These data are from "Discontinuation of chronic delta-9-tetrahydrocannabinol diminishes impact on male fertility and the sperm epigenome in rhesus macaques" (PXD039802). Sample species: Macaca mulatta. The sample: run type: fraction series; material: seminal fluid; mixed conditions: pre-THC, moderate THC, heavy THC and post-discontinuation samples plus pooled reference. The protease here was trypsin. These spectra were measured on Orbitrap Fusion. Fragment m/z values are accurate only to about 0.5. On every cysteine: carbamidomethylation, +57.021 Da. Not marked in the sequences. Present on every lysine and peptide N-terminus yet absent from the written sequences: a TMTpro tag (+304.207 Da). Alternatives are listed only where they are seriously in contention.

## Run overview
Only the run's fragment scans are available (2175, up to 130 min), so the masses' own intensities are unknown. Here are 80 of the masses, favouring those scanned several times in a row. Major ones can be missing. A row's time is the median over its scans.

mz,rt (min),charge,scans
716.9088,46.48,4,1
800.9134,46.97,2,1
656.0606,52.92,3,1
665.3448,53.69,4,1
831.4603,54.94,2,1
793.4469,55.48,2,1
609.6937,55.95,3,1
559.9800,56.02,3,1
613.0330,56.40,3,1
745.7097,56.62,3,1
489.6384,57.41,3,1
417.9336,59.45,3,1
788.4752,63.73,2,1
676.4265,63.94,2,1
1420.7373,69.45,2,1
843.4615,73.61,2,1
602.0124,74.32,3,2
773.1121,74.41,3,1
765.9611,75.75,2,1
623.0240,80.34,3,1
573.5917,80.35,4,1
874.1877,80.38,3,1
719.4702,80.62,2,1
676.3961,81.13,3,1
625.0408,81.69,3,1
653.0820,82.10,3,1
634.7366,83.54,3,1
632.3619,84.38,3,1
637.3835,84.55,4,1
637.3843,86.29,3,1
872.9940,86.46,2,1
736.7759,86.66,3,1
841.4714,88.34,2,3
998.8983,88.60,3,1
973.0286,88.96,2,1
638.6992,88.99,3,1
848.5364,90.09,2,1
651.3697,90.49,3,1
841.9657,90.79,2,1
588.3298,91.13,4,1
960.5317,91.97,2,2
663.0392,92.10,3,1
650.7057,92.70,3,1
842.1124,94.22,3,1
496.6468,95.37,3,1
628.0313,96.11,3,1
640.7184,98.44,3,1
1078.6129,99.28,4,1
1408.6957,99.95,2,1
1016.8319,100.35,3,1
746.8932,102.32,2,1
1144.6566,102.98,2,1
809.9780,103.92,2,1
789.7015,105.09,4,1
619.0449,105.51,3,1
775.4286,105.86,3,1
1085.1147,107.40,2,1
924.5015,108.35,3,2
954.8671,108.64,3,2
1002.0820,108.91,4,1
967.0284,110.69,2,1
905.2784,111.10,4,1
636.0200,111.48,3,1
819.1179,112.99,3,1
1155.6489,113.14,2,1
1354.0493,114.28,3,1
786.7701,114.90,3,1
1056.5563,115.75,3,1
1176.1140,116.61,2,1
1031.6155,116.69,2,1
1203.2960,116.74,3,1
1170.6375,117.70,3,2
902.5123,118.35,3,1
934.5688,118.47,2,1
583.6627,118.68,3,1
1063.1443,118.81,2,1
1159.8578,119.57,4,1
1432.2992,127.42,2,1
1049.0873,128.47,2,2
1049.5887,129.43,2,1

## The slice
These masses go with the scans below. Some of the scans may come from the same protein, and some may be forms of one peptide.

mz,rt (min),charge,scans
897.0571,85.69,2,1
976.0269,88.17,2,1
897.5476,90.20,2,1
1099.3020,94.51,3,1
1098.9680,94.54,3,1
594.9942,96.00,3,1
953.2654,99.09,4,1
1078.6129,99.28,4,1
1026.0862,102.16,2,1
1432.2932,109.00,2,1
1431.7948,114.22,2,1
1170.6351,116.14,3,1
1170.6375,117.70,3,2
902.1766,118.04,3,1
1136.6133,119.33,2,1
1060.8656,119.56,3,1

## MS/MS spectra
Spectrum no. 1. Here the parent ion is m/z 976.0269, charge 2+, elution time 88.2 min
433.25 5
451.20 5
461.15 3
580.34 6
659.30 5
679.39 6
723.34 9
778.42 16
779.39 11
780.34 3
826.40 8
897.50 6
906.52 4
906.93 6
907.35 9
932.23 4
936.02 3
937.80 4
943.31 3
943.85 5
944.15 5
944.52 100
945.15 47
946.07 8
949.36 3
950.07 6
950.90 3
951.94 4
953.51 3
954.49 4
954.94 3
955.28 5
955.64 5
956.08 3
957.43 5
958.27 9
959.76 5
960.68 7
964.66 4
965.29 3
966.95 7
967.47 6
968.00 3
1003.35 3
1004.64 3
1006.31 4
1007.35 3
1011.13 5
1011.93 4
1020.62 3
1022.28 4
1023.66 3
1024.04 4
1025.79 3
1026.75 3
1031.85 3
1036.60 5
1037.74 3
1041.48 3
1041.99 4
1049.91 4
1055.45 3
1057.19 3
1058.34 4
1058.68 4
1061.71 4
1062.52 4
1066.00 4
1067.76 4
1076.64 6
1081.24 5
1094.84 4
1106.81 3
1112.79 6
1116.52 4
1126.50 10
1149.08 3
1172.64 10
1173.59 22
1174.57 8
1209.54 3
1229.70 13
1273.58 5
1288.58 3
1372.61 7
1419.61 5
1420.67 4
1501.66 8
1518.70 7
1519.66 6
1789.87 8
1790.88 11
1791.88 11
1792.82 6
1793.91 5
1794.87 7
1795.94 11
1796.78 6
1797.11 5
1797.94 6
Fragment ions: {"y8": 964.66, "y10 +HA": 1172.64, "b1 +Q": 433.25, "b4 +VMD": 778.42, "y4-NH3": 461.15, "b5-H2O": 897.50, "b7-NH3": 1116.52, "b8-NH3": 1229.70, "a6": 958.27}
Putative peptide: QVMDHAFLLLSSER selected as M+1
Reliability: outside chance
Protein: Protein-glutamine gamma-glutamyltransferase 4 (TGM4, A0A5F8AHV0), if the peptide is right

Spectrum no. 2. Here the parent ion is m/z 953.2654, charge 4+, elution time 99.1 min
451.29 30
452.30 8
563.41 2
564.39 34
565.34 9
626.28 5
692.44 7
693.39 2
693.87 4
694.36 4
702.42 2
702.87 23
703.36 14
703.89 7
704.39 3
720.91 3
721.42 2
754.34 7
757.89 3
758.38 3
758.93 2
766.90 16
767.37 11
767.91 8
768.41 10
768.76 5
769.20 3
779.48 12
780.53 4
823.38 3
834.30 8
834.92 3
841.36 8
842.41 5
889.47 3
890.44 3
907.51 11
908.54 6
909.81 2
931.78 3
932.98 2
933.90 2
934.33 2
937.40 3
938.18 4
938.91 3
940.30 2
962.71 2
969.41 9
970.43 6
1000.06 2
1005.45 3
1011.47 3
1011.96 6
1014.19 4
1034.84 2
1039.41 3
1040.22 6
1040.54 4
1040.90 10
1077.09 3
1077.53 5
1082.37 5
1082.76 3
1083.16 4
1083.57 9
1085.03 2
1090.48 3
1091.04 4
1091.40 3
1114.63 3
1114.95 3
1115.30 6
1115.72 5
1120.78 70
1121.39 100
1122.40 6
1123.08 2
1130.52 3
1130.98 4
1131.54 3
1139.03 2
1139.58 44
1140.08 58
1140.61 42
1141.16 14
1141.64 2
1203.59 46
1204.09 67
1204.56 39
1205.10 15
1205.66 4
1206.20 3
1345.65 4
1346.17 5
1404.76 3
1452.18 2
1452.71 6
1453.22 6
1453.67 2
Fragment ions: {"y1 +K": 451.29, "y2 +I": 564.39, "y3 +Q": 692.44, "y4 +S": 779.48, "y5 +Q": 907.51, "y10": 1404.76, "y10^2+": 702.87, "y11^2+ +Q": 766.90, "b19^2+": 1140.08, "b20^2+ +Q": 1204.09, "y2 iso1": 565.34, "y3 iso1": 693.39, "y4 iso1": 780.53, "y5 iso1": 908.54}
Putative peptide: FSLESLGISSLQTSEHGTVQPGETIQSQIK
Reliability: secure
Protein: Protein-glutamine gamma-glutamyltransferase 4 (TGM4, A0A5F8AHV0)

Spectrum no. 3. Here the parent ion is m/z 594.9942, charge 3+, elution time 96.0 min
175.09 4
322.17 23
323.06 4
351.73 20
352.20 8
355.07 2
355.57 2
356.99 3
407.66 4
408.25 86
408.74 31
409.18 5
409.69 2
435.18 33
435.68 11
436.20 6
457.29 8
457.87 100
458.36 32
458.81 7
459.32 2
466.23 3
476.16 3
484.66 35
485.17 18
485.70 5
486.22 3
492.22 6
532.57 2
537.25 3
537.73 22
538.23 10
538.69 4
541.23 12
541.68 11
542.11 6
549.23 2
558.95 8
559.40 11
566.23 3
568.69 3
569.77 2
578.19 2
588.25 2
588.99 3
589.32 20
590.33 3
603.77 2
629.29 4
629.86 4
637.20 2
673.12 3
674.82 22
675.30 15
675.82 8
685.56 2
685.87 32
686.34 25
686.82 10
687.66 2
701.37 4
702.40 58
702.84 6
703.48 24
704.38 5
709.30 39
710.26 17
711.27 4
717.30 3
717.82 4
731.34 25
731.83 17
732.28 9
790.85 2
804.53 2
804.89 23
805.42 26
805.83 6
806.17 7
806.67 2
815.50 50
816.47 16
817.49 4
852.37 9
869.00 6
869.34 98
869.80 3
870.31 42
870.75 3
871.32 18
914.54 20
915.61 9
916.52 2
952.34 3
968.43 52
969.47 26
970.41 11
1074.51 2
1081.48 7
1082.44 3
Fragment ions: {"y1 +R": 175.09, "y2 +F": 322.17, "y5 +NCI": 709.30, "y6 +C": 869.34, "y6^2+": 435.68, "y7 +V": 968.43, "y7^2+": 484.66, "y8 +L": 1081.48, "y8^2+": 541.23, "b3 +VGQ": 589.32, "b4 +L": 702.40, "b4^2+": 351.73, "b5 +L": 815.50, "b5^2+": 408.25, "b6 +V": 914.54, "b6^2+": 457.87, "b7 +C": 1074.51, "b7^2+": 537.73, "b9^2+ +NC": 674.82, "b10^2+ +I": 731.34, "b11^2+ +F": 805.42, "y4-NH3": 578.19, "b3 iso1": 590.33, "y5 iso1": 710.26, "b5 iso1": 816.47, "b6 iso1": 915.61, "y7 iso1": 969.47, "y8 iso1": 1082.44}
Putative peptide: VGQLLVCNCIFR
Reliability: secure
Protein: Protein-glutamine gamma-glutamyltransferase 4 (TGM4, A0A5F8AHV0)

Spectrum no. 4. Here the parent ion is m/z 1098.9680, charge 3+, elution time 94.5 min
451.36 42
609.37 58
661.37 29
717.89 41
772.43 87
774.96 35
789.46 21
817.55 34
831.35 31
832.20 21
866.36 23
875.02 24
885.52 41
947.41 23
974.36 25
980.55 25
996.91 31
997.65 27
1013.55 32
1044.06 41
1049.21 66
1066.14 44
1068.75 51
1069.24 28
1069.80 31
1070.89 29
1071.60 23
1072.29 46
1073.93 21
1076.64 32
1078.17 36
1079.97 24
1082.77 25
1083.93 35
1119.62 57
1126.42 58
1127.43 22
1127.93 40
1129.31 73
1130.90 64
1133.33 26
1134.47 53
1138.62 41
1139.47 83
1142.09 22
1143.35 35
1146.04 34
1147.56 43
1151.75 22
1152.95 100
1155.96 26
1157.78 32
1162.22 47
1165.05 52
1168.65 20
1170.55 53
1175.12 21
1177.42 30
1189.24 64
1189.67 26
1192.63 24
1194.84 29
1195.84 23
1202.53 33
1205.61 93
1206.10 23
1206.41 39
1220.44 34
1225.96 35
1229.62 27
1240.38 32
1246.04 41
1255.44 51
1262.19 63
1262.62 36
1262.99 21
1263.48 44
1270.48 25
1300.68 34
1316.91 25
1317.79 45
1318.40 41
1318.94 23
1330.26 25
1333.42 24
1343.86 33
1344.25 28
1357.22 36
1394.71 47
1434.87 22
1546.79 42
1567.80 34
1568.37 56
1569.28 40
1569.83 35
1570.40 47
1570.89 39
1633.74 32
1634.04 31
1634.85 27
Fragment ions: {"y1 +K": 451.36, "y3 +TG": 609.37, "y4 +Y": 772.43, "y5 +L": 885.52, "y6 +Q": 1013.55, "y7 +L": 1126.42, "y8 +E": 1255.44, "y11 +GSF": 1546.79, "y12 +S": 1633.74, "y12^2+": 817.55, "y20^2+": 1229.62, "b8": 1434.87, "b8^2+": 717.89, "b9^2+ +N": 774.96, "b11^2+ +IS": 875.02, "b13^2+ +GS": 947.41, "b16^2+ +FEL": 1142.09, "b17^2+ +Q": 1205.61, "b18^2+ +L": 1262.19, "b19^2+ +Y": 1343.86, "b20^2+ +T": 1394.71, "b4 or y15^2+": 980.55, "y7 iso1": 1127.43}
Putative peptide: KTAALQNVNISGSFELQLYTGK
Reliability: secure
Protein: Protein-glutamine gamma-glutamyltransferase 4 (TGM4, A0A5F8AHV0)

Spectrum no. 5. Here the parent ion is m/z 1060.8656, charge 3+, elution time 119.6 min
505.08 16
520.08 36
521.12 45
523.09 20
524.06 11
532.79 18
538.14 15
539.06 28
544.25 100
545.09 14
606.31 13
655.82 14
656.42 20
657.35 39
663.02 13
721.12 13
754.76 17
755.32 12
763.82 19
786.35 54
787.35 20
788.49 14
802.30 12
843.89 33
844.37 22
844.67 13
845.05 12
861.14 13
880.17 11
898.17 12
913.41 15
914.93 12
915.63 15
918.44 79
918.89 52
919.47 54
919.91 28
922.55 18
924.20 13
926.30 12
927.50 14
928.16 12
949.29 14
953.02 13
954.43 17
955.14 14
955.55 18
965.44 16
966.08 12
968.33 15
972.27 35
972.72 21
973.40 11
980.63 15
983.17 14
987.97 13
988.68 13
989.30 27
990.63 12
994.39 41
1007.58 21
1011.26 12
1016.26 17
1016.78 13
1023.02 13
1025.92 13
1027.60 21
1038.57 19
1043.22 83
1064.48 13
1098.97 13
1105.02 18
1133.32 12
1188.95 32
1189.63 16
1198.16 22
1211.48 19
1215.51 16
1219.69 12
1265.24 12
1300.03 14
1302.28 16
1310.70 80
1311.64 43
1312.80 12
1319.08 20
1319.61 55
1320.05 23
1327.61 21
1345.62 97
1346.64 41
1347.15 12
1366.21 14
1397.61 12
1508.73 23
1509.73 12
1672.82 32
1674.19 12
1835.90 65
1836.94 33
Fragment ions: {"y5": 544.25, "y6 +L": 657.35, "y7 +E": 786.35, "y12": 1345.62, "y13 +Y": 1508.73, "y13^2+": 754.76, "b6": 965.44, "b7 +V": 1064.48, "b9 +FV": 1310.70, "b10 +S": 1397.61, "b12 +FQ": 1672.82, "b13 +Y": 1835.90, "b13^2+": 918.44, "b16^2+ +PEF": 1105.02, "b18^2+ +SV": 1198.16, "b20^2+ +EL": 1319.61, "y9-H2O": 954.43, "y5 iso1": 545.09, "y7 iso1": 787.35, "b9 iso1": 1311.64, "y12 iso1": 1346.64, "y13 iso1": 1509.73, "b13 iso1": 1836.94}
Putative peptide: EIMASEVFVSFQYPEFSVELPNTGR
Reliability: probable
Protein: Protein-glutamine gamma-glutamyltransferase 4 (TGM4, A0A5F8AHV0)

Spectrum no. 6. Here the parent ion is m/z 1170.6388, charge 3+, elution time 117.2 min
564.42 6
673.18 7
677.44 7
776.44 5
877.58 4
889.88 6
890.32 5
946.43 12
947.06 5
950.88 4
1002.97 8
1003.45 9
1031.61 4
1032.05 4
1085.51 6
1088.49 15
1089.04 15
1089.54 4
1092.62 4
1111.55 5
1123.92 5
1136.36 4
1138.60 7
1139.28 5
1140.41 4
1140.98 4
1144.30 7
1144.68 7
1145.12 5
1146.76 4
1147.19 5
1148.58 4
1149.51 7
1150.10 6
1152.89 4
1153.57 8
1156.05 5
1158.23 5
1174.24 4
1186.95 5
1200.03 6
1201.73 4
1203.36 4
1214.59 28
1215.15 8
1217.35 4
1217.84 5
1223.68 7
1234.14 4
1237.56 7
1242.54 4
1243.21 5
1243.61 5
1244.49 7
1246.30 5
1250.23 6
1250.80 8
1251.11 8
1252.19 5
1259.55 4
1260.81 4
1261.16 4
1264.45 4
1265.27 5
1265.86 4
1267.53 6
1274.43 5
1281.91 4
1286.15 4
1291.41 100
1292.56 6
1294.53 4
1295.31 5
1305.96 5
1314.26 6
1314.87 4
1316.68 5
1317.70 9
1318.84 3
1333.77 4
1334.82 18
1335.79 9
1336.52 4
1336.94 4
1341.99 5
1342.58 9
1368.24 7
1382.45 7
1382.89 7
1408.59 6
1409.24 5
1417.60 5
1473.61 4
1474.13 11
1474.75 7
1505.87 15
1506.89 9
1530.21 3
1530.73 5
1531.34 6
Fragment ions: {"y2 +LK": 564.42, "y4 +VI": 776.44, "y5 +T": 877.58, "y7 +NF": 1138.60, "y9 +PV": 1334.82, "y11 +GN": 1505.87, "b14^2+": 946.43, "b15^2+ +L": 1003.45, "b17^2+ +GN": 1088.49, "b24^2+": 1474.13, "y9 iso1": 1335.79, "y11 iso1": 1506.89}
Putative peptide: ENFLHMSVQSDDALLGNPVNFTVILK
Reliability: secure
Protein: Protein-glutamine gamma-glutamyltransferase 4 (TGM4, A0A5F8AHV0)

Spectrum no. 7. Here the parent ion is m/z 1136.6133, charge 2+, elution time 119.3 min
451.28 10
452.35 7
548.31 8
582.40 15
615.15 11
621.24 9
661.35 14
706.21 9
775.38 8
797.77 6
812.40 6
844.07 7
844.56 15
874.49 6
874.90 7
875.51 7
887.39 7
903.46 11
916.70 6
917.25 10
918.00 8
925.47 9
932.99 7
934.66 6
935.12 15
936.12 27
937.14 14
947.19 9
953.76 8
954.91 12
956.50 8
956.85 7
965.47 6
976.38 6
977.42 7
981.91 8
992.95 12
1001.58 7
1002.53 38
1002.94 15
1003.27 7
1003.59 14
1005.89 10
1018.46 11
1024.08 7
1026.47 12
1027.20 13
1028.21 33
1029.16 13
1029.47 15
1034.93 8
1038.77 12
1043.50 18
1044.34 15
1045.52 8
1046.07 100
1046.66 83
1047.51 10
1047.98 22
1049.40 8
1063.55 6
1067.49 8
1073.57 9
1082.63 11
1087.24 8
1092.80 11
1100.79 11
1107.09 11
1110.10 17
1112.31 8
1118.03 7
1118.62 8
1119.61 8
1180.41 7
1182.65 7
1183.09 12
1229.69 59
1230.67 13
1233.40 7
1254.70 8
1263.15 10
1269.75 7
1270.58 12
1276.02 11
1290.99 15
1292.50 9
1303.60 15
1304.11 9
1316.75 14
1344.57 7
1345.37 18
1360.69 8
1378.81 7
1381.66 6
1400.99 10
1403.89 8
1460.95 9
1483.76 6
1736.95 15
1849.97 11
Fragment ions: {"y6": 812.40, "y8 +GS": 956.50, "y9 +S": 1043.50, "y11 +NI": 1270.58, "y13 +NV": 1483.76, "b3 +TAA": 548.31, "b4 +L": 661.35, "b6 +QN": 903.46, "b7 +V": 1002.53, "b9 +NI": 1229.69, "b10 +S": 1316.75, "b14": 1736.95, "b15 +L": 1849.97, "y9-NH3": 1026.47, "a6": 875.51, "y9 iso1": 1044.34, "b9 iso1": 1230.67}
Putative peptide: TAALQNVNISGSFELQLY
Reliability: probable
Protein: Protein-glutamine gamma-glutamyltransferase 4 (TGM4, A0A5F8AHV0)

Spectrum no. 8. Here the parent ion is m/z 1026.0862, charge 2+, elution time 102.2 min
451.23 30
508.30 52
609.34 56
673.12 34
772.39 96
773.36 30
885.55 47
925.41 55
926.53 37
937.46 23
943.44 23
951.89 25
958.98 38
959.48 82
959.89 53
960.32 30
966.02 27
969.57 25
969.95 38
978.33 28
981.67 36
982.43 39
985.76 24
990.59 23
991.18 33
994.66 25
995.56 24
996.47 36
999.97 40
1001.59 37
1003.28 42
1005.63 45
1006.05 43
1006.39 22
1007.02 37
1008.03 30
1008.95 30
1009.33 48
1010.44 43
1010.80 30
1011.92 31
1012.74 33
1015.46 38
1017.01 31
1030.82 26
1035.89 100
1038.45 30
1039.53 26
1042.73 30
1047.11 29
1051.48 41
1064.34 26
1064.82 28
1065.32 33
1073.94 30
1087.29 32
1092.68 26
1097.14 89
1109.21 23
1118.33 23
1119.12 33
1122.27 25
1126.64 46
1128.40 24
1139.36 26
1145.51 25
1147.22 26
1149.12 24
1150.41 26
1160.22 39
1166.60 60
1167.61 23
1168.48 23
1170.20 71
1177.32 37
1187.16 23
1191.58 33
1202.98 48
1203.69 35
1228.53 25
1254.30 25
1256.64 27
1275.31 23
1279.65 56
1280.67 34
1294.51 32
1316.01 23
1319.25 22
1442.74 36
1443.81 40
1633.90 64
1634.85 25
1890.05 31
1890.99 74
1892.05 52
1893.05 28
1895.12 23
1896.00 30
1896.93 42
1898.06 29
Compared with scan 4, this peptide measures about 1243.72 Da lighter. The peaks in common include scan 4's y1, y3, y4, y5, y7 and y12.
Fragment ions: {"y1 +K": 451.23, "y2 +G": 508.30, "y3 +T": 609.34, "y4 +Y": 772.39, "y5 +L": 885.55, "y7 +LQ": 1126.64, "y12": 1633.90, "b6": 925.41, "b7 +L": 1038.45, "b8 +Q": 1166.60, "b9 +L": 1279.65, "b10 +Y": 1442.74, "p-H2O^2+": 1017.01, "y4 iso1": 773.36, "b6 iso1": 926.53, "b7 iso1": 1039.53, "b8 iso1": 1167.61, "b9 iso1": 1280.67, "b10 iso1": 1443.81, "y12 iso1": 1634.85}
Putative peptide: ISGSFELQLYTGK
Reliability: secure
Protein: Protein-glutamine gamma-glutamyltransferase 4 (TGM4, A0A5F8AHV0)

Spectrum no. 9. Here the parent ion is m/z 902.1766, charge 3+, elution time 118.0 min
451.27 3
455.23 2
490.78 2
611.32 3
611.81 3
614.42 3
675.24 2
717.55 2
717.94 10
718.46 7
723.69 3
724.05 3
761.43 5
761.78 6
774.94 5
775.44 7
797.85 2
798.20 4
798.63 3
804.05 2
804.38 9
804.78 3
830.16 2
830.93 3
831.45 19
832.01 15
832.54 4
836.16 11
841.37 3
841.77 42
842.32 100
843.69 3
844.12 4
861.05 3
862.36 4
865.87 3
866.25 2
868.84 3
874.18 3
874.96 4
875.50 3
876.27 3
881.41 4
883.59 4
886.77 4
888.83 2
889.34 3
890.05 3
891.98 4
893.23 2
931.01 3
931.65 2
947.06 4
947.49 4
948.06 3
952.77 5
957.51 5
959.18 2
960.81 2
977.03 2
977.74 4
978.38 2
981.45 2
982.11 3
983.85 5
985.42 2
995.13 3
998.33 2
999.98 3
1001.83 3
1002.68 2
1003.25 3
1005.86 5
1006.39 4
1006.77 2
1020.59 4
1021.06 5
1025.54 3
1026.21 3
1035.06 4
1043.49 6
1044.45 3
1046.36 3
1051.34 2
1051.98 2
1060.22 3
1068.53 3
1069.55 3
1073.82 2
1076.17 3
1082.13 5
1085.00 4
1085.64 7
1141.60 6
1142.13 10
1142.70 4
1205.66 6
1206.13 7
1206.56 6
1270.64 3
Relative to scan 4, the neutral mass is about 590.37 Da lighter. Recurring here: scan 4's b8^2+ and b16^2+. Moved by the same mass: that scan's y12 to 1043.49 (y9 here).
Fragment ions: {"y9": 1043.49, "y11 +NI": 1270.64, "b8^2+": 717.94, "b10^2+ +NI": 831.45, "b16^2+": 1142.13, "y9 iso1": 1044.45}
Putative peptide: KTAALQNVNISGSFELQLY
Reliability: probable
Protein: Protein-glutamine gamma-glutamyltransferase 4 (TGM4, A0A5F8AHV0)

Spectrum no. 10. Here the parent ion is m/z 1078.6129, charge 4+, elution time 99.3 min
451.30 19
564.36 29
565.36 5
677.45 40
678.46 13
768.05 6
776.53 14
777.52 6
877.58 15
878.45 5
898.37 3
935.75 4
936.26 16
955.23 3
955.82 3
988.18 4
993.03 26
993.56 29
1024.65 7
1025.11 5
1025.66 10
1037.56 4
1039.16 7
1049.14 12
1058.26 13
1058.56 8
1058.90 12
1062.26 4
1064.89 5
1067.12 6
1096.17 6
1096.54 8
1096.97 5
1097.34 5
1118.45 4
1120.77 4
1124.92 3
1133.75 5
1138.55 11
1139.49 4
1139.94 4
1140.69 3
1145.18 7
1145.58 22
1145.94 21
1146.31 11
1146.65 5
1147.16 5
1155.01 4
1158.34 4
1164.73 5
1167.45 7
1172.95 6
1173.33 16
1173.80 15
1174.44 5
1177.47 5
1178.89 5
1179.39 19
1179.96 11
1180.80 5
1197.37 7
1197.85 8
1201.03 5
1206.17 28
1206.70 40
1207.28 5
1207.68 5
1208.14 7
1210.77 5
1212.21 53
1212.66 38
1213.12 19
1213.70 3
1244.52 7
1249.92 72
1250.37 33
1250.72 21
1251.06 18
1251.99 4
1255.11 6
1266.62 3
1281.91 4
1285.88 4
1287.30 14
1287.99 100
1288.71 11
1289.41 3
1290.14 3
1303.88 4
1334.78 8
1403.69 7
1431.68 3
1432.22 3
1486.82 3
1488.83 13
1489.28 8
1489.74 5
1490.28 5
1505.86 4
Fragment ions: {"y1 +K": 451.30, "y2 +L": 564.36, "y3 +I": 677.45, "y4 +V": 776.53, "y5 +T": 877.58, "y6 +F": 1024.65, "y7 +N": 1138.55, "y9 +PV": 1334.78, "y11 +GN": 1505.86, "b17^2+": 1290.14, "b21^2+": 1489.28, "b21^3+": 993.03, "b23^3+ +PV": 1058.26, "b25^3+ +NF": 1145.58, "b27^3+ +TV": 1212.21, "b28^3+ +I": 1249.92, "b29^3+ +L": 1287.30, "y2 iso1": 565.36, "y3 iso1": 678.46, "y4 iso1": 777.52, "y5 iso1": 878.45, "y7 iso1": 1139.49}
Putative peptide: RPVKENFLHM[Oxidation]SVQSDDALLGNPVNFTVILK selected as M+1
Reliability: probable
Close rivals: RPVKEN[Deamidated]FLHM[Oxidation]SVQSDDALLGNPVNFTVILK, outside chance
Protein: Protein-glutamine gamma-glutamyltransferase 4 (TGM4, A0A5F8AHV0)

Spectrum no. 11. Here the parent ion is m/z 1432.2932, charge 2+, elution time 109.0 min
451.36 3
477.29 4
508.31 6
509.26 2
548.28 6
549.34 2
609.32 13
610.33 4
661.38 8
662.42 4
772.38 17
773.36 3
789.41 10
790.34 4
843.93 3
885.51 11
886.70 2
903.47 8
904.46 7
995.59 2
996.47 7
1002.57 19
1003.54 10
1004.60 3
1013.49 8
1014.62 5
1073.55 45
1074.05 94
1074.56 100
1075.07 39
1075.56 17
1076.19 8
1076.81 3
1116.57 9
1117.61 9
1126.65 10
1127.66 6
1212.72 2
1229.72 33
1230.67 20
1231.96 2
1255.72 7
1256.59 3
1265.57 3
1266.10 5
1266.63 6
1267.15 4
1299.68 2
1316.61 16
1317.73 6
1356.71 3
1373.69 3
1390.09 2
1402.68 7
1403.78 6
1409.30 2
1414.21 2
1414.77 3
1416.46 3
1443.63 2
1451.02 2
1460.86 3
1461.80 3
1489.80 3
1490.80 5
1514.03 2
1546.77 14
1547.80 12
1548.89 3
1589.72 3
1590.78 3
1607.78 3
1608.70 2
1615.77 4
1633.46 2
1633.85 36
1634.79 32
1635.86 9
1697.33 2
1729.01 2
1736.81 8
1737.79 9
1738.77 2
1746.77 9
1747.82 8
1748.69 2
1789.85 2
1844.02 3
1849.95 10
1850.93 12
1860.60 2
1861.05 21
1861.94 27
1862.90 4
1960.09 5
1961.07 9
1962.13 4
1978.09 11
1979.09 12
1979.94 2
Fragment ions: {"y1 +K": 451.36, "y2 +G": 508.31, "y3 +T": 609.32, "y6 +QLY": 1013.49, "y7 +L": 1126.65, "y8 +E": 1255.72, "y9 +F": 1402.68, "y10 +S": 1489.80, "y11 +G": 1546.77, "y12 +S": 1633.85, "y13 +I": 1746.77, "y14 +N": 1861.05, "b2 +TA": 477.29, "b3 +A": 548.28, "b4 +L": 661.38, "b5 +Q": 789.41, "b6 +N": 903.47, "b7 +V": 1002.57, "b8 +N": 1116.57, "b9 +I": 1229.72, "b10 +S": 1316.61, "b11 +G": 1373.69, "b12 +S": 1460.86, "b13 +F": 1607.78, "b14 +E": 1736.81, "b15 +L": 1849.95, "b16 +Q": 1978.09, "y6-H2O": 995.59, "y6-NH3": 996.47, "y12-H2O": 1615.77, "y13-H2O": 1729.01, "y14-NH3": 1844.02, "b9-NH3": 1212.72, "b10-NH3": 1299.68, "b11-NH3": 1356.71, "b13-NH3": 1590.78, "b16-NH3": 1961.07, "y4 or b5-NH3": 772.38, "y5 or b6-H2O": 885.51, "y2 iso1": 509.26, "b3 iso1": 549.34, "y3 iso1": 610.33, "b4 iso1": 662.42, "b5 iso1": 790.34, "b7 iso1": 1003.54, "y6 iso1": 1014.62, "y7 iso1": 1127.66, "b9 iso1": 1230.67, "y8 iso1": 1256.59, "b10 iso1": 1317.73, "y9 iso1": 1403.78, "b12 iso1": 1461.80, "y11 iso1": 1547.80, "b13 iso1": 1608.70, "y12 iso1": 1634.79, "b14 iso1": 1737.79, "y13 iso1": 1747.82, "b15 iso1": 1850.93, "y14 iso1": 1861.94, "b16-NH3 iso1": 1962.13, "b16 iso1": 1979.09}
Putative peptide: TAALQNVNISGSFELQLYTGK selected as M+1
Reliability: favoured
Close rivals: TAALQN[Deamidated]VNISGSFELQLYTGK, outside chance
Protein: Protein-glutamine gamma-glutamyltransferase 4 (TGM4, A0A5F8AHV0), if the peptide is right

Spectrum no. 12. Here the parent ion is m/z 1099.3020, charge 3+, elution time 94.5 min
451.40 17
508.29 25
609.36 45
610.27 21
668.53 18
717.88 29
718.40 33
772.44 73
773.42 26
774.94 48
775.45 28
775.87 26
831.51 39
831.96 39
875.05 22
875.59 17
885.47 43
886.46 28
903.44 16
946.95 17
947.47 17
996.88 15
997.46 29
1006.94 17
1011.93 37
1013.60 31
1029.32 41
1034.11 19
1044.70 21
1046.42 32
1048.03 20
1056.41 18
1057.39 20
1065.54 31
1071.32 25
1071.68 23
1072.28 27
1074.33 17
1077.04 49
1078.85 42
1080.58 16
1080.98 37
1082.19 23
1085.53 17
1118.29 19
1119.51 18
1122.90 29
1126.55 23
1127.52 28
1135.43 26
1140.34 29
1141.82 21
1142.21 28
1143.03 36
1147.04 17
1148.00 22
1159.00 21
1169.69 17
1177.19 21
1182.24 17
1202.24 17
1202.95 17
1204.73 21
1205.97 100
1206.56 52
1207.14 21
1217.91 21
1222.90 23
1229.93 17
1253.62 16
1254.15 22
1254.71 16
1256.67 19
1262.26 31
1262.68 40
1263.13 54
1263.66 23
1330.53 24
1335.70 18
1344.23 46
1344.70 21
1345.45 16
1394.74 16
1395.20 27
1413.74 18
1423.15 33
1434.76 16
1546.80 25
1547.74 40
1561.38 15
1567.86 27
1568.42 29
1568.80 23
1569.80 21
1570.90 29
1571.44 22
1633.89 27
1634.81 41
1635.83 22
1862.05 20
Fragment ions: {"y1 +K": 451.40, "y2 +G": 508.29, "y3 +T": 609.36, "y4 +Y": 772.44, "y5 +L": 885.47, "y6 +Q": 1013.60, "y7 +L": 1126.55, "y11": 1546.80, "y12 +S": 1633.89, "b7": 1335.70, "b7^2+": 668.53, "b8 +V": 1434.76, "b8^2+": 718.40, "b9^2+ +N": 774.94, "b10^2+ +I": 831.96, "b11^2+ +S": 875.05, "b12^2+ +G": 903.44, "b13^2+ +S": 947.47, "b15^2+ +FE": 1085.53, "b16^2+ +L": 1141.82, "b17^2+ +Q": 1205.97, "b18^2+ +L": 1262.68, "b19^2+ +Y": 1344.23, "b20^2+ +T": 1394.74, "b21^2+ +G": 1423.15, "b6-NH3": 1204.73, "y3 iso1": 610.27, "y4 iso1": 773.42, "y5 iso1": 886.46}
Putative peptide: KTAALQNVNISGSFELQLYTGK selected as M+1
Reliability: outside chance
Close rivals: KTAALQNVNISGSFELQ[Deamidated]LYTGK, outside chance; KTAALQNVN[Deamidated]ISGSFELQLYTGK, outside chance
Protein: Protein-glutamine gamma-glutamyltransferase 4 (TGM4, A0A5F8AHV0), if the peptide is right

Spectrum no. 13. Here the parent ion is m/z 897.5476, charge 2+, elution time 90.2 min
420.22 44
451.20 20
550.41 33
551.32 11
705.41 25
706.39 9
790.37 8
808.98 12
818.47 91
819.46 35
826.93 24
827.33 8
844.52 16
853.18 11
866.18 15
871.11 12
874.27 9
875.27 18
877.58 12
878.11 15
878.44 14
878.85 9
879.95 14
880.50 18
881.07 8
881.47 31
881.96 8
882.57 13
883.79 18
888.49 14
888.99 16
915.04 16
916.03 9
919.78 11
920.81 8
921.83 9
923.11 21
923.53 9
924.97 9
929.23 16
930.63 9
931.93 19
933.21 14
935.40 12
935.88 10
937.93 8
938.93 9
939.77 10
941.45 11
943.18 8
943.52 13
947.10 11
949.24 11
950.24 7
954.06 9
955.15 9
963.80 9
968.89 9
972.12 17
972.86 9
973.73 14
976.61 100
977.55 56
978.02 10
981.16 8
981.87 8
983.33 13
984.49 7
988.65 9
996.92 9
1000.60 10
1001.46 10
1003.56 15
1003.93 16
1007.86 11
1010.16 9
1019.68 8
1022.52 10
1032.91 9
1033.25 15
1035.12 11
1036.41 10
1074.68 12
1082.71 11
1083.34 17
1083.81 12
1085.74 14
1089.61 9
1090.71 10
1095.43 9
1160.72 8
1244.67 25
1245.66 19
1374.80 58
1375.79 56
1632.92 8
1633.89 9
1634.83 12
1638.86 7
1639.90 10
Fragment ions: {"y1 +K": 451.20, "y2 +V": 550.41, "y6": 976.61, "y7 +I": 1089.61, "y8 +A": 1160.72, "y10 +TL": 1374.80, "b1 +N[Deamidated]": 420.22, "b4 +TLA": 705.41, "b5 +I": 818.47, "b9": 1244.67, "p-H2O^2+": 888.49, "y2 iso1": 551.32, "b4 iso1": 706.39, "b5 iso1": 819.46, "y6 iso1": 977.55, "b9 iso1": 1245.66, "y10 iso1": 1375.79}
Putative peptide: N[Deamidated]TLAIPLTDVK
Reliability: secure
Protein: Protein-glutamine gamma-glutamyltransferase 4 (TGM4, A0A5F8AHV0)

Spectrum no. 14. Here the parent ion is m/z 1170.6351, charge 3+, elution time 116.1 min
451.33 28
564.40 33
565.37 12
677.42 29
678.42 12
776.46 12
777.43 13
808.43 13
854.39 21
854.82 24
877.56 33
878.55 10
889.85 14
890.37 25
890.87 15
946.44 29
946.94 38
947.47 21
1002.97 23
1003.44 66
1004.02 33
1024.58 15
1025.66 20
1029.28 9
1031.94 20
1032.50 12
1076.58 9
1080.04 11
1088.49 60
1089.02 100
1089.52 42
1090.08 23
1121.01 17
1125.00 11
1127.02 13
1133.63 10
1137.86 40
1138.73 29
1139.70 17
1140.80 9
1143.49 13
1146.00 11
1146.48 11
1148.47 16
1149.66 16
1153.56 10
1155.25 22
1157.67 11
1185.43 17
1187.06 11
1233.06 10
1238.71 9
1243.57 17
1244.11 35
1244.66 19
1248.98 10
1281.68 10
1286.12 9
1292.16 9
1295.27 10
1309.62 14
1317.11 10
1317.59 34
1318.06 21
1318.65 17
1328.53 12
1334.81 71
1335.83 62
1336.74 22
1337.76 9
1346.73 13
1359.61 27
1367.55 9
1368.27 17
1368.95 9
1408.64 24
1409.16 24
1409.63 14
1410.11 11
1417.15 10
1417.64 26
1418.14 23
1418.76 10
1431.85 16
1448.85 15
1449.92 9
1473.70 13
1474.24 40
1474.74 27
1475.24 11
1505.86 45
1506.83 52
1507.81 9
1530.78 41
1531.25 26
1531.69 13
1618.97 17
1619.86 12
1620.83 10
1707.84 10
Same precursor as scan 6. Shared peaks include scan 6's b15^2+, b24^2+, y2, y4, y5, y7, y9 and y11.
Fragment ions: {"y1 +K": 451.33, "y2 +L": 564.40, "y3 +I": 677.42, "y4 +V": 776.46, "y5 +T": 877.56, "y6 +F": 1024.58, "y7 +N": 1138.73, "y9 +PV": 1334.81, "y10 +N": 1448.85, "y11 +G": 1505.86, "y12 +L": 1618.97, "b4": 808.43, "b6 +HM": 1076.58, "b12": 1707.84, "b12^2+": 854.39, "b13^2+ +A": 890.37, "b14^2+ +L": 946.94, "b15^2+ +L": 1003.44, "b16^2+ +G": 1031.94, "b17^2+ +N": 1089.02, "b19^2+ +PV": 1187.06, "b20^2+ +N": 1244.11, "b21^2+ +F": 1317.59, "b23^2+ +TV": 1417.64, "b24^2+ +I": 1474.24, "b25^2+ +L": 1530.78, "y10-NH3": 1431.85, "b7-NH3": 1146.48, "b8-H2O": 1244.66, "y2 iso1": 565.37, "y3 iso1": 678.42, "y5 iso1": 878.55, "y7 iso1": 1139.70, "y9 iso1": 1335.83, "y10 iso1": 1449.92, "y11 iso1": 1506.83, "y12 iso1": 1619.86}
Putative peptide: ENFLHMSVQSDDALLGNPVNFTVILK
Reliability: secure
Protein: Protein-glutamine gamma-glutamyltransferase 4 (TGM4, A0A5F8AHV0)

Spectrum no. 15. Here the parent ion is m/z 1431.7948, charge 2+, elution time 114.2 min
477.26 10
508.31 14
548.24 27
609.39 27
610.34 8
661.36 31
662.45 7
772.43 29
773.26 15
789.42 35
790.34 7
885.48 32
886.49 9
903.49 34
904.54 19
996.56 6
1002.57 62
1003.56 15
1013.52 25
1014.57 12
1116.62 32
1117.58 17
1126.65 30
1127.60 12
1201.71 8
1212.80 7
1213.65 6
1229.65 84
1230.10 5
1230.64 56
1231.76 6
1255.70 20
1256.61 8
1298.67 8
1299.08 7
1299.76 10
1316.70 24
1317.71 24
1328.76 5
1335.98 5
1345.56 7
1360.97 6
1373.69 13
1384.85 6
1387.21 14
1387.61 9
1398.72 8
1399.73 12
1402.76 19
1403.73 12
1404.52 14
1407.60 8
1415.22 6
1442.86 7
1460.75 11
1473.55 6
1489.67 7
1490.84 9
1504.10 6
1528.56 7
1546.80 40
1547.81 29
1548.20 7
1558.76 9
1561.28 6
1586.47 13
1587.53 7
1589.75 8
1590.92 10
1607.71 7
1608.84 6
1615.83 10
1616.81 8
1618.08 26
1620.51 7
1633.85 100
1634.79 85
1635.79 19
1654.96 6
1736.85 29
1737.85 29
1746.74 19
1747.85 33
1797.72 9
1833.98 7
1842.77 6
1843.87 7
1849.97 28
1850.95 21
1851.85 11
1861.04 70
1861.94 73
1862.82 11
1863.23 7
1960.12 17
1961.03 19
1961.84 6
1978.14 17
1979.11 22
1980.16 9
Compared with scan 4, this peptide measures about 432.31 Da lighter. Shared peaks include scan 4's y3, y5, y6, y7, y8, y11 and y12. Moved by the same mass: scan 4's b8 to 1002.57 (b7 here).
Fragment ions: {"y2 +GK": 508.31, "y3 +T": 609.39, "y5 +LY": 885.48, "y6 +Q": 1013.52, "y7 +L": 1126.65, "y8 +E": 1255.70, "y9 +F": 1402.76, "y10 +S": 1489.67, "y11 +G": 1546.80, "y12 +S": 1633.85, "y14 +NI": 1861.04, "y15 +V": 1960.12, "b2 +TA": 477.26, "b3 +A": 548.24, "b4 +L": 661.36, "b5 +Q": 789.42, "b6 +N": 903.49, "b7 +V": 1002.57, "b8 +N": 1116.62, "b9 +I": 1229.65, "b10 +S": 1316.70, "b11 +G": 1373.69, "b12 +S": 1460.75, "b13 +F": 1607.71, "b14 +E": 1736.85, "b15 +L": 1849.97, "b16 +Q": 1978.14, "y6-NH3": 996.56, "y9-H2O": 1384.85, "y12-H2O": 1615.83, "y14-NH3": 1843.87, "b9-NH3": 1212.80, "b10-H2O": 1298.67, "b10-NH3": 1299.76, "b12-H2O": 1442.86, "b13-H2O": 1589.75, "a9": 1201.71, "y4 or b5-NH3": 772.43, "y3 iso1": 610.34, "b4 iso1": 662.45, "b5 iso1": 790.34, "b6 iso1": 904.54, "b7 iso1": 1003.56, "y6 iso1": 1014.57, "b8 iso1": 1117.58, "y7 iso1": 1127.60, "b9-NH3 iso1": 1213.65, "y8 iso1": 1256.61, "b10 iso1": 1317.71, "y9 iso1": 1403.73, "y11 iso1": 1547.81, "b13 iso1": 1608.84, "y12 iso1": 1634.79, "b14 iso1": 1737.85, "b15 iso1": 1850.95, "y14 iso1": 1861.94, "b16 iso1": 1979.11}
Putative peptide: TAALQNVNISGSFELQLYTGK
Reliability: secure
Protein: Protein-glutamine gamma-glutamyltransferase 4 (TGM4, A0A5F8AHV0)

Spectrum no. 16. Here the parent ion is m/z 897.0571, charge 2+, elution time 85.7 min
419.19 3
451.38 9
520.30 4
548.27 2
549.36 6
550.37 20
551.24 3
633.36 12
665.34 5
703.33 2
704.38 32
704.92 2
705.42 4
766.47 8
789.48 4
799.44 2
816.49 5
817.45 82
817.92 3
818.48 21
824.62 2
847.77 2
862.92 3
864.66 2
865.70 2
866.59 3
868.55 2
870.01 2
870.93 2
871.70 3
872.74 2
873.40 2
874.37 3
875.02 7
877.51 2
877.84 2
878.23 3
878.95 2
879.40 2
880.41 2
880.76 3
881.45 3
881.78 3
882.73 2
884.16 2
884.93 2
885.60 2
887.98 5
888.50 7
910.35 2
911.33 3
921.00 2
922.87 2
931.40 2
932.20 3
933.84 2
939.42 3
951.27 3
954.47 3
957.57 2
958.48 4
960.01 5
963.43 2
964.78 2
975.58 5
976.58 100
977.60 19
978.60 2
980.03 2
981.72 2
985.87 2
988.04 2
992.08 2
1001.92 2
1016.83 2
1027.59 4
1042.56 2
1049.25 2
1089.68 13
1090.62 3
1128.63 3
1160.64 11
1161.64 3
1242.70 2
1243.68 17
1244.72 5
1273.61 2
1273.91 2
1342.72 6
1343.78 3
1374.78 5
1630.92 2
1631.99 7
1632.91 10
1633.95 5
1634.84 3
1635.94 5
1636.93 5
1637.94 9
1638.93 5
Relative to scan 13, the neutral mass is about 0.98 Da lighter. Shared peaks include that scan's y1, y2, y6, y7, y8 and y10.
Fragment ions: {"y1 +K": 451.38, "y2 +V": 550.37, "y3 +D": 665.34, "y4 +T": 766.47, "y6 +PL": 976.58, "y7 +I": 1089.68, "y8 +A": 1160.64, "y9 +L": 1273.91, "y10 +T": 1374.78, "b1 +N": 419.19, "b2 +T": 520.30, "b3 +L": 633.36, "b4 +A": 704.38, "b5 +I": 817.45, "b7 +PL": 1027.59, "b8 +T": 1128.63, "b9 +D": 1243.68, "b10 +V": 1342.72, "y6-H2O": 958.48, "b5-H2O": 799.44, "a5": 789.48, "y2 iso1": 551.24, "y6 iso1": 977.60, "y7 iso1": 1090.62, "y8 iso1": 1161.64, "b9 iso1": 1244.72, "b10 iso1": 1343.78}
Putative peptide: NTLAIPLTDVK
Reliability: secure
Protein: Protein-glutamine gamma-glutamyltransferase 4 (TGM4, A0A5F8AHV0)

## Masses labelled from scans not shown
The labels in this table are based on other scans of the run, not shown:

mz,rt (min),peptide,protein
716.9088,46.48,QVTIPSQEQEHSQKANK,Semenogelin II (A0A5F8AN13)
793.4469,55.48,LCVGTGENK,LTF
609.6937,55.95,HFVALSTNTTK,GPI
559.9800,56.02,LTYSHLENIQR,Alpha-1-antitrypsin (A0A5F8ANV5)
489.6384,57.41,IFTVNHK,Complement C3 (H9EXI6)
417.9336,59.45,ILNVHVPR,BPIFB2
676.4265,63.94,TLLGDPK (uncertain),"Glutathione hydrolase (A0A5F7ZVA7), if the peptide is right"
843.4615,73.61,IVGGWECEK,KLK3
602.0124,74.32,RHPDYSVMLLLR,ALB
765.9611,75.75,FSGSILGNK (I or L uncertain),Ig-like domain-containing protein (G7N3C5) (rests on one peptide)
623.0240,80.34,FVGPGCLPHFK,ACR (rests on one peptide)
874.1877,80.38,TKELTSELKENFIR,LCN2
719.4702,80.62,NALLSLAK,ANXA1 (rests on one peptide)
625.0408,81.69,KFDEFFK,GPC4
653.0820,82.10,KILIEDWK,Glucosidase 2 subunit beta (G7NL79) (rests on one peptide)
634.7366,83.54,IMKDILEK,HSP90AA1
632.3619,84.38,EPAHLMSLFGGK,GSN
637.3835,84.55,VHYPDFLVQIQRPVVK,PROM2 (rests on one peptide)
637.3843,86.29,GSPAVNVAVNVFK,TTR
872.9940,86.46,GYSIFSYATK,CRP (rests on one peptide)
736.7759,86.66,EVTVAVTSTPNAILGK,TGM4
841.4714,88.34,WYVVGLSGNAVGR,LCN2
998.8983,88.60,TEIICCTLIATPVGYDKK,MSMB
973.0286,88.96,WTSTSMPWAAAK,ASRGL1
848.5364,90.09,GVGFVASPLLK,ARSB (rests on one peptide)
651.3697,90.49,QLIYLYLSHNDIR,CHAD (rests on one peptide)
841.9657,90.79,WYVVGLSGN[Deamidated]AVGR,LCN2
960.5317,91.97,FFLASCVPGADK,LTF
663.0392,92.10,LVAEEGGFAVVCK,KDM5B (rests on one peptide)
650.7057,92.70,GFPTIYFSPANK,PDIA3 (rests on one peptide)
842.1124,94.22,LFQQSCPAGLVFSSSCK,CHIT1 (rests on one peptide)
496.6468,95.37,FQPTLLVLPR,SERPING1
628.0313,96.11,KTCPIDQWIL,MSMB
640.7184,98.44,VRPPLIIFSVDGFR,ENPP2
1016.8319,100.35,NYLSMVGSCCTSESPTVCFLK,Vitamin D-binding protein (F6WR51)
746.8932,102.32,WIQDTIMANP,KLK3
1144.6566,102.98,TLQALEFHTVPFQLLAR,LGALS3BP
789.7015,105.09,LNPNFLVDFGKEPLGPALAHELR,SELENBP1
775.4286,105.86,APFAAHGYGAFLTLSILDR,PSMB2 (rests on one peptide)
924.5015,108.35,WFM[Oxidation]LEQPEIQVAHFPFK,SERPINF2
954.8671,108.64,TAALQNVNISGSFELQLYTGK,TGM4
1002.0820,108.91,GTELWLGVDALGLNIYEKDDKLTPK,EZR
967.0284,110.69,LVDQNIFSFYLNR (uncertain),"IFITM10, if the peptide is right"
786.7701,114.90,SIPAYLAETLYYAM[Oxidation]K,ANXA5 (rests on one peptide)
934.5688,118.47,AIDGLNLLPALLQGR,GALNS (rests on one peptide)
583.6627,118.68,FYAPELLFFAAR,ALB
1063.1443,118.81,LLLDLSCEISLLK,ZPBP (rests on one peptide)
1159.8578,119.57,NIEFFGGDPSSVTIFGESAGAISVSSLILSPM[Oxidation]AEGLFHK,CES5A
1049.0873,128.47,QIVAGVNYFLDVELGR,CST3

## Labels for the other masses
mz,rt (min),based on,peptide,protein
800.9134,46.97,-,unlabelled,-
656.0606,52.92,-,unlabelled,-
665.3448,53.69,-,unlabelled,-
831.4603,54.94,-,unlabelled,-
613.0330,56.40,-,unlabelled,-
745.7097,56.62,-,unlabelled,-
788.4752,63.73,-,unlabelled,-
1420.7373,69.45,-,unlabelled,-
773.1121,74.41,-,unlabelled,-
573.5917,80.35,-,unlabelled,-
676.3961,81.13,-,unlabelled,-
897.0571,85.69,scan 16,NTLAIPLTDVK,TGM4
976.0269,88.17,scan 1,QVMDHAFLLLSSER selected as M+1 (only a guess),"TGM4, if the peptide is right"
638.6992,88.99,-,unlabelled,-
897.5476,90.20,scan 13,N[Deamidated]TLAIPLTDVK,TGM4
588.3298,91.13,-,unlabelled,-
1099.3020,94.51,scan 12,KTAALQNVNISGSFELQLYTGK selected as M+1 (only a guess),"TGM4, if the peptide is right"
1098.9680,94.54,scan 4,KTAALQNVNISGSFELQLYTGK,TGM4
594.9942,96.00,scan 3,VGQLLVCNCIFR,TGM4
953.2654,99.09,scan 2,FSLESLGISSLQTSEHGTVQPGETIQSQIK,TGM4
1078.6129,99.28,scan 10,RPVKENFLHM[Oxidation]SVQSDDALLGNPVNFTVILK selected as M+1,TGM4
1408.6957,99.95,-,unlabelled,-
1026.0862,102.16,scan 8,ISGSFELQLYTGK,TGM4
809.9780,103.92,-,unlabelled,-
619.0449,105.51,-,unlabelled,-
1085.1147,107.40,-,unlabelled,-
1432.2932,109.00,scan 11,TAALQNVNISGSFELQLYTGK selected as M+1 (uncertain),"TGM4, if the peptide is right"
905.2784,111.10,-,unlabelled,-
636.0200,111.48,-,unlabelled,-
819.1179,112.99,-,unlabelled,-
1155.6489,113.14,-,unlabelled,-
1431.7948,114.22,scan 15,TAALQNVNISGSFELQLYTGK,TGM4
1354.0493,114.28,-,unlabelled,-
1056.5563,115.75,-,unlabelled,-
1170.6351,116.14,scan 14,ENFLHMSVQSDDALLGNPVNFTVILK,TGM4
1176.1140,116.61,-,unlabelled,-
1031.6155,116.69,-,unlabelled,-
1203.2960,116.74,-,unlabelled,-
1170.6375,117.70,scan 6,ENFLHMSVQSDDALLGNPVNFTVILK,TGM4
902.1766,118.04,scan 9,KTAALQNVNISGSFELQLY,TGM4
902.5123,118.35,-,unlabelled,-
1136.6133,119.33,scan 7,TAALQNVNISGSFELQLY,TGM4
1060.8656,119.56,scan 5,EIMASEVFVSFQYPEFSVELPNTGR,TGM4
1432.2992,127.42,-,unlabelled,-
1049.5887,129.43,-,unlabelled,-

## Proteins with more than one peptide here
- Scans 2, 3, 4, 5, 6, 7, 8, 9, 10, 13, 14, 15 and 16: 11 peptides of Protein-glutamine gamma-glutamyltransferase 4 (TGM4, A0A5F8AHV0). These scans cover residues 466-495, 497-518 and 574-651 of its 684 residues. Scans 1, 11 and 12 may belong here too.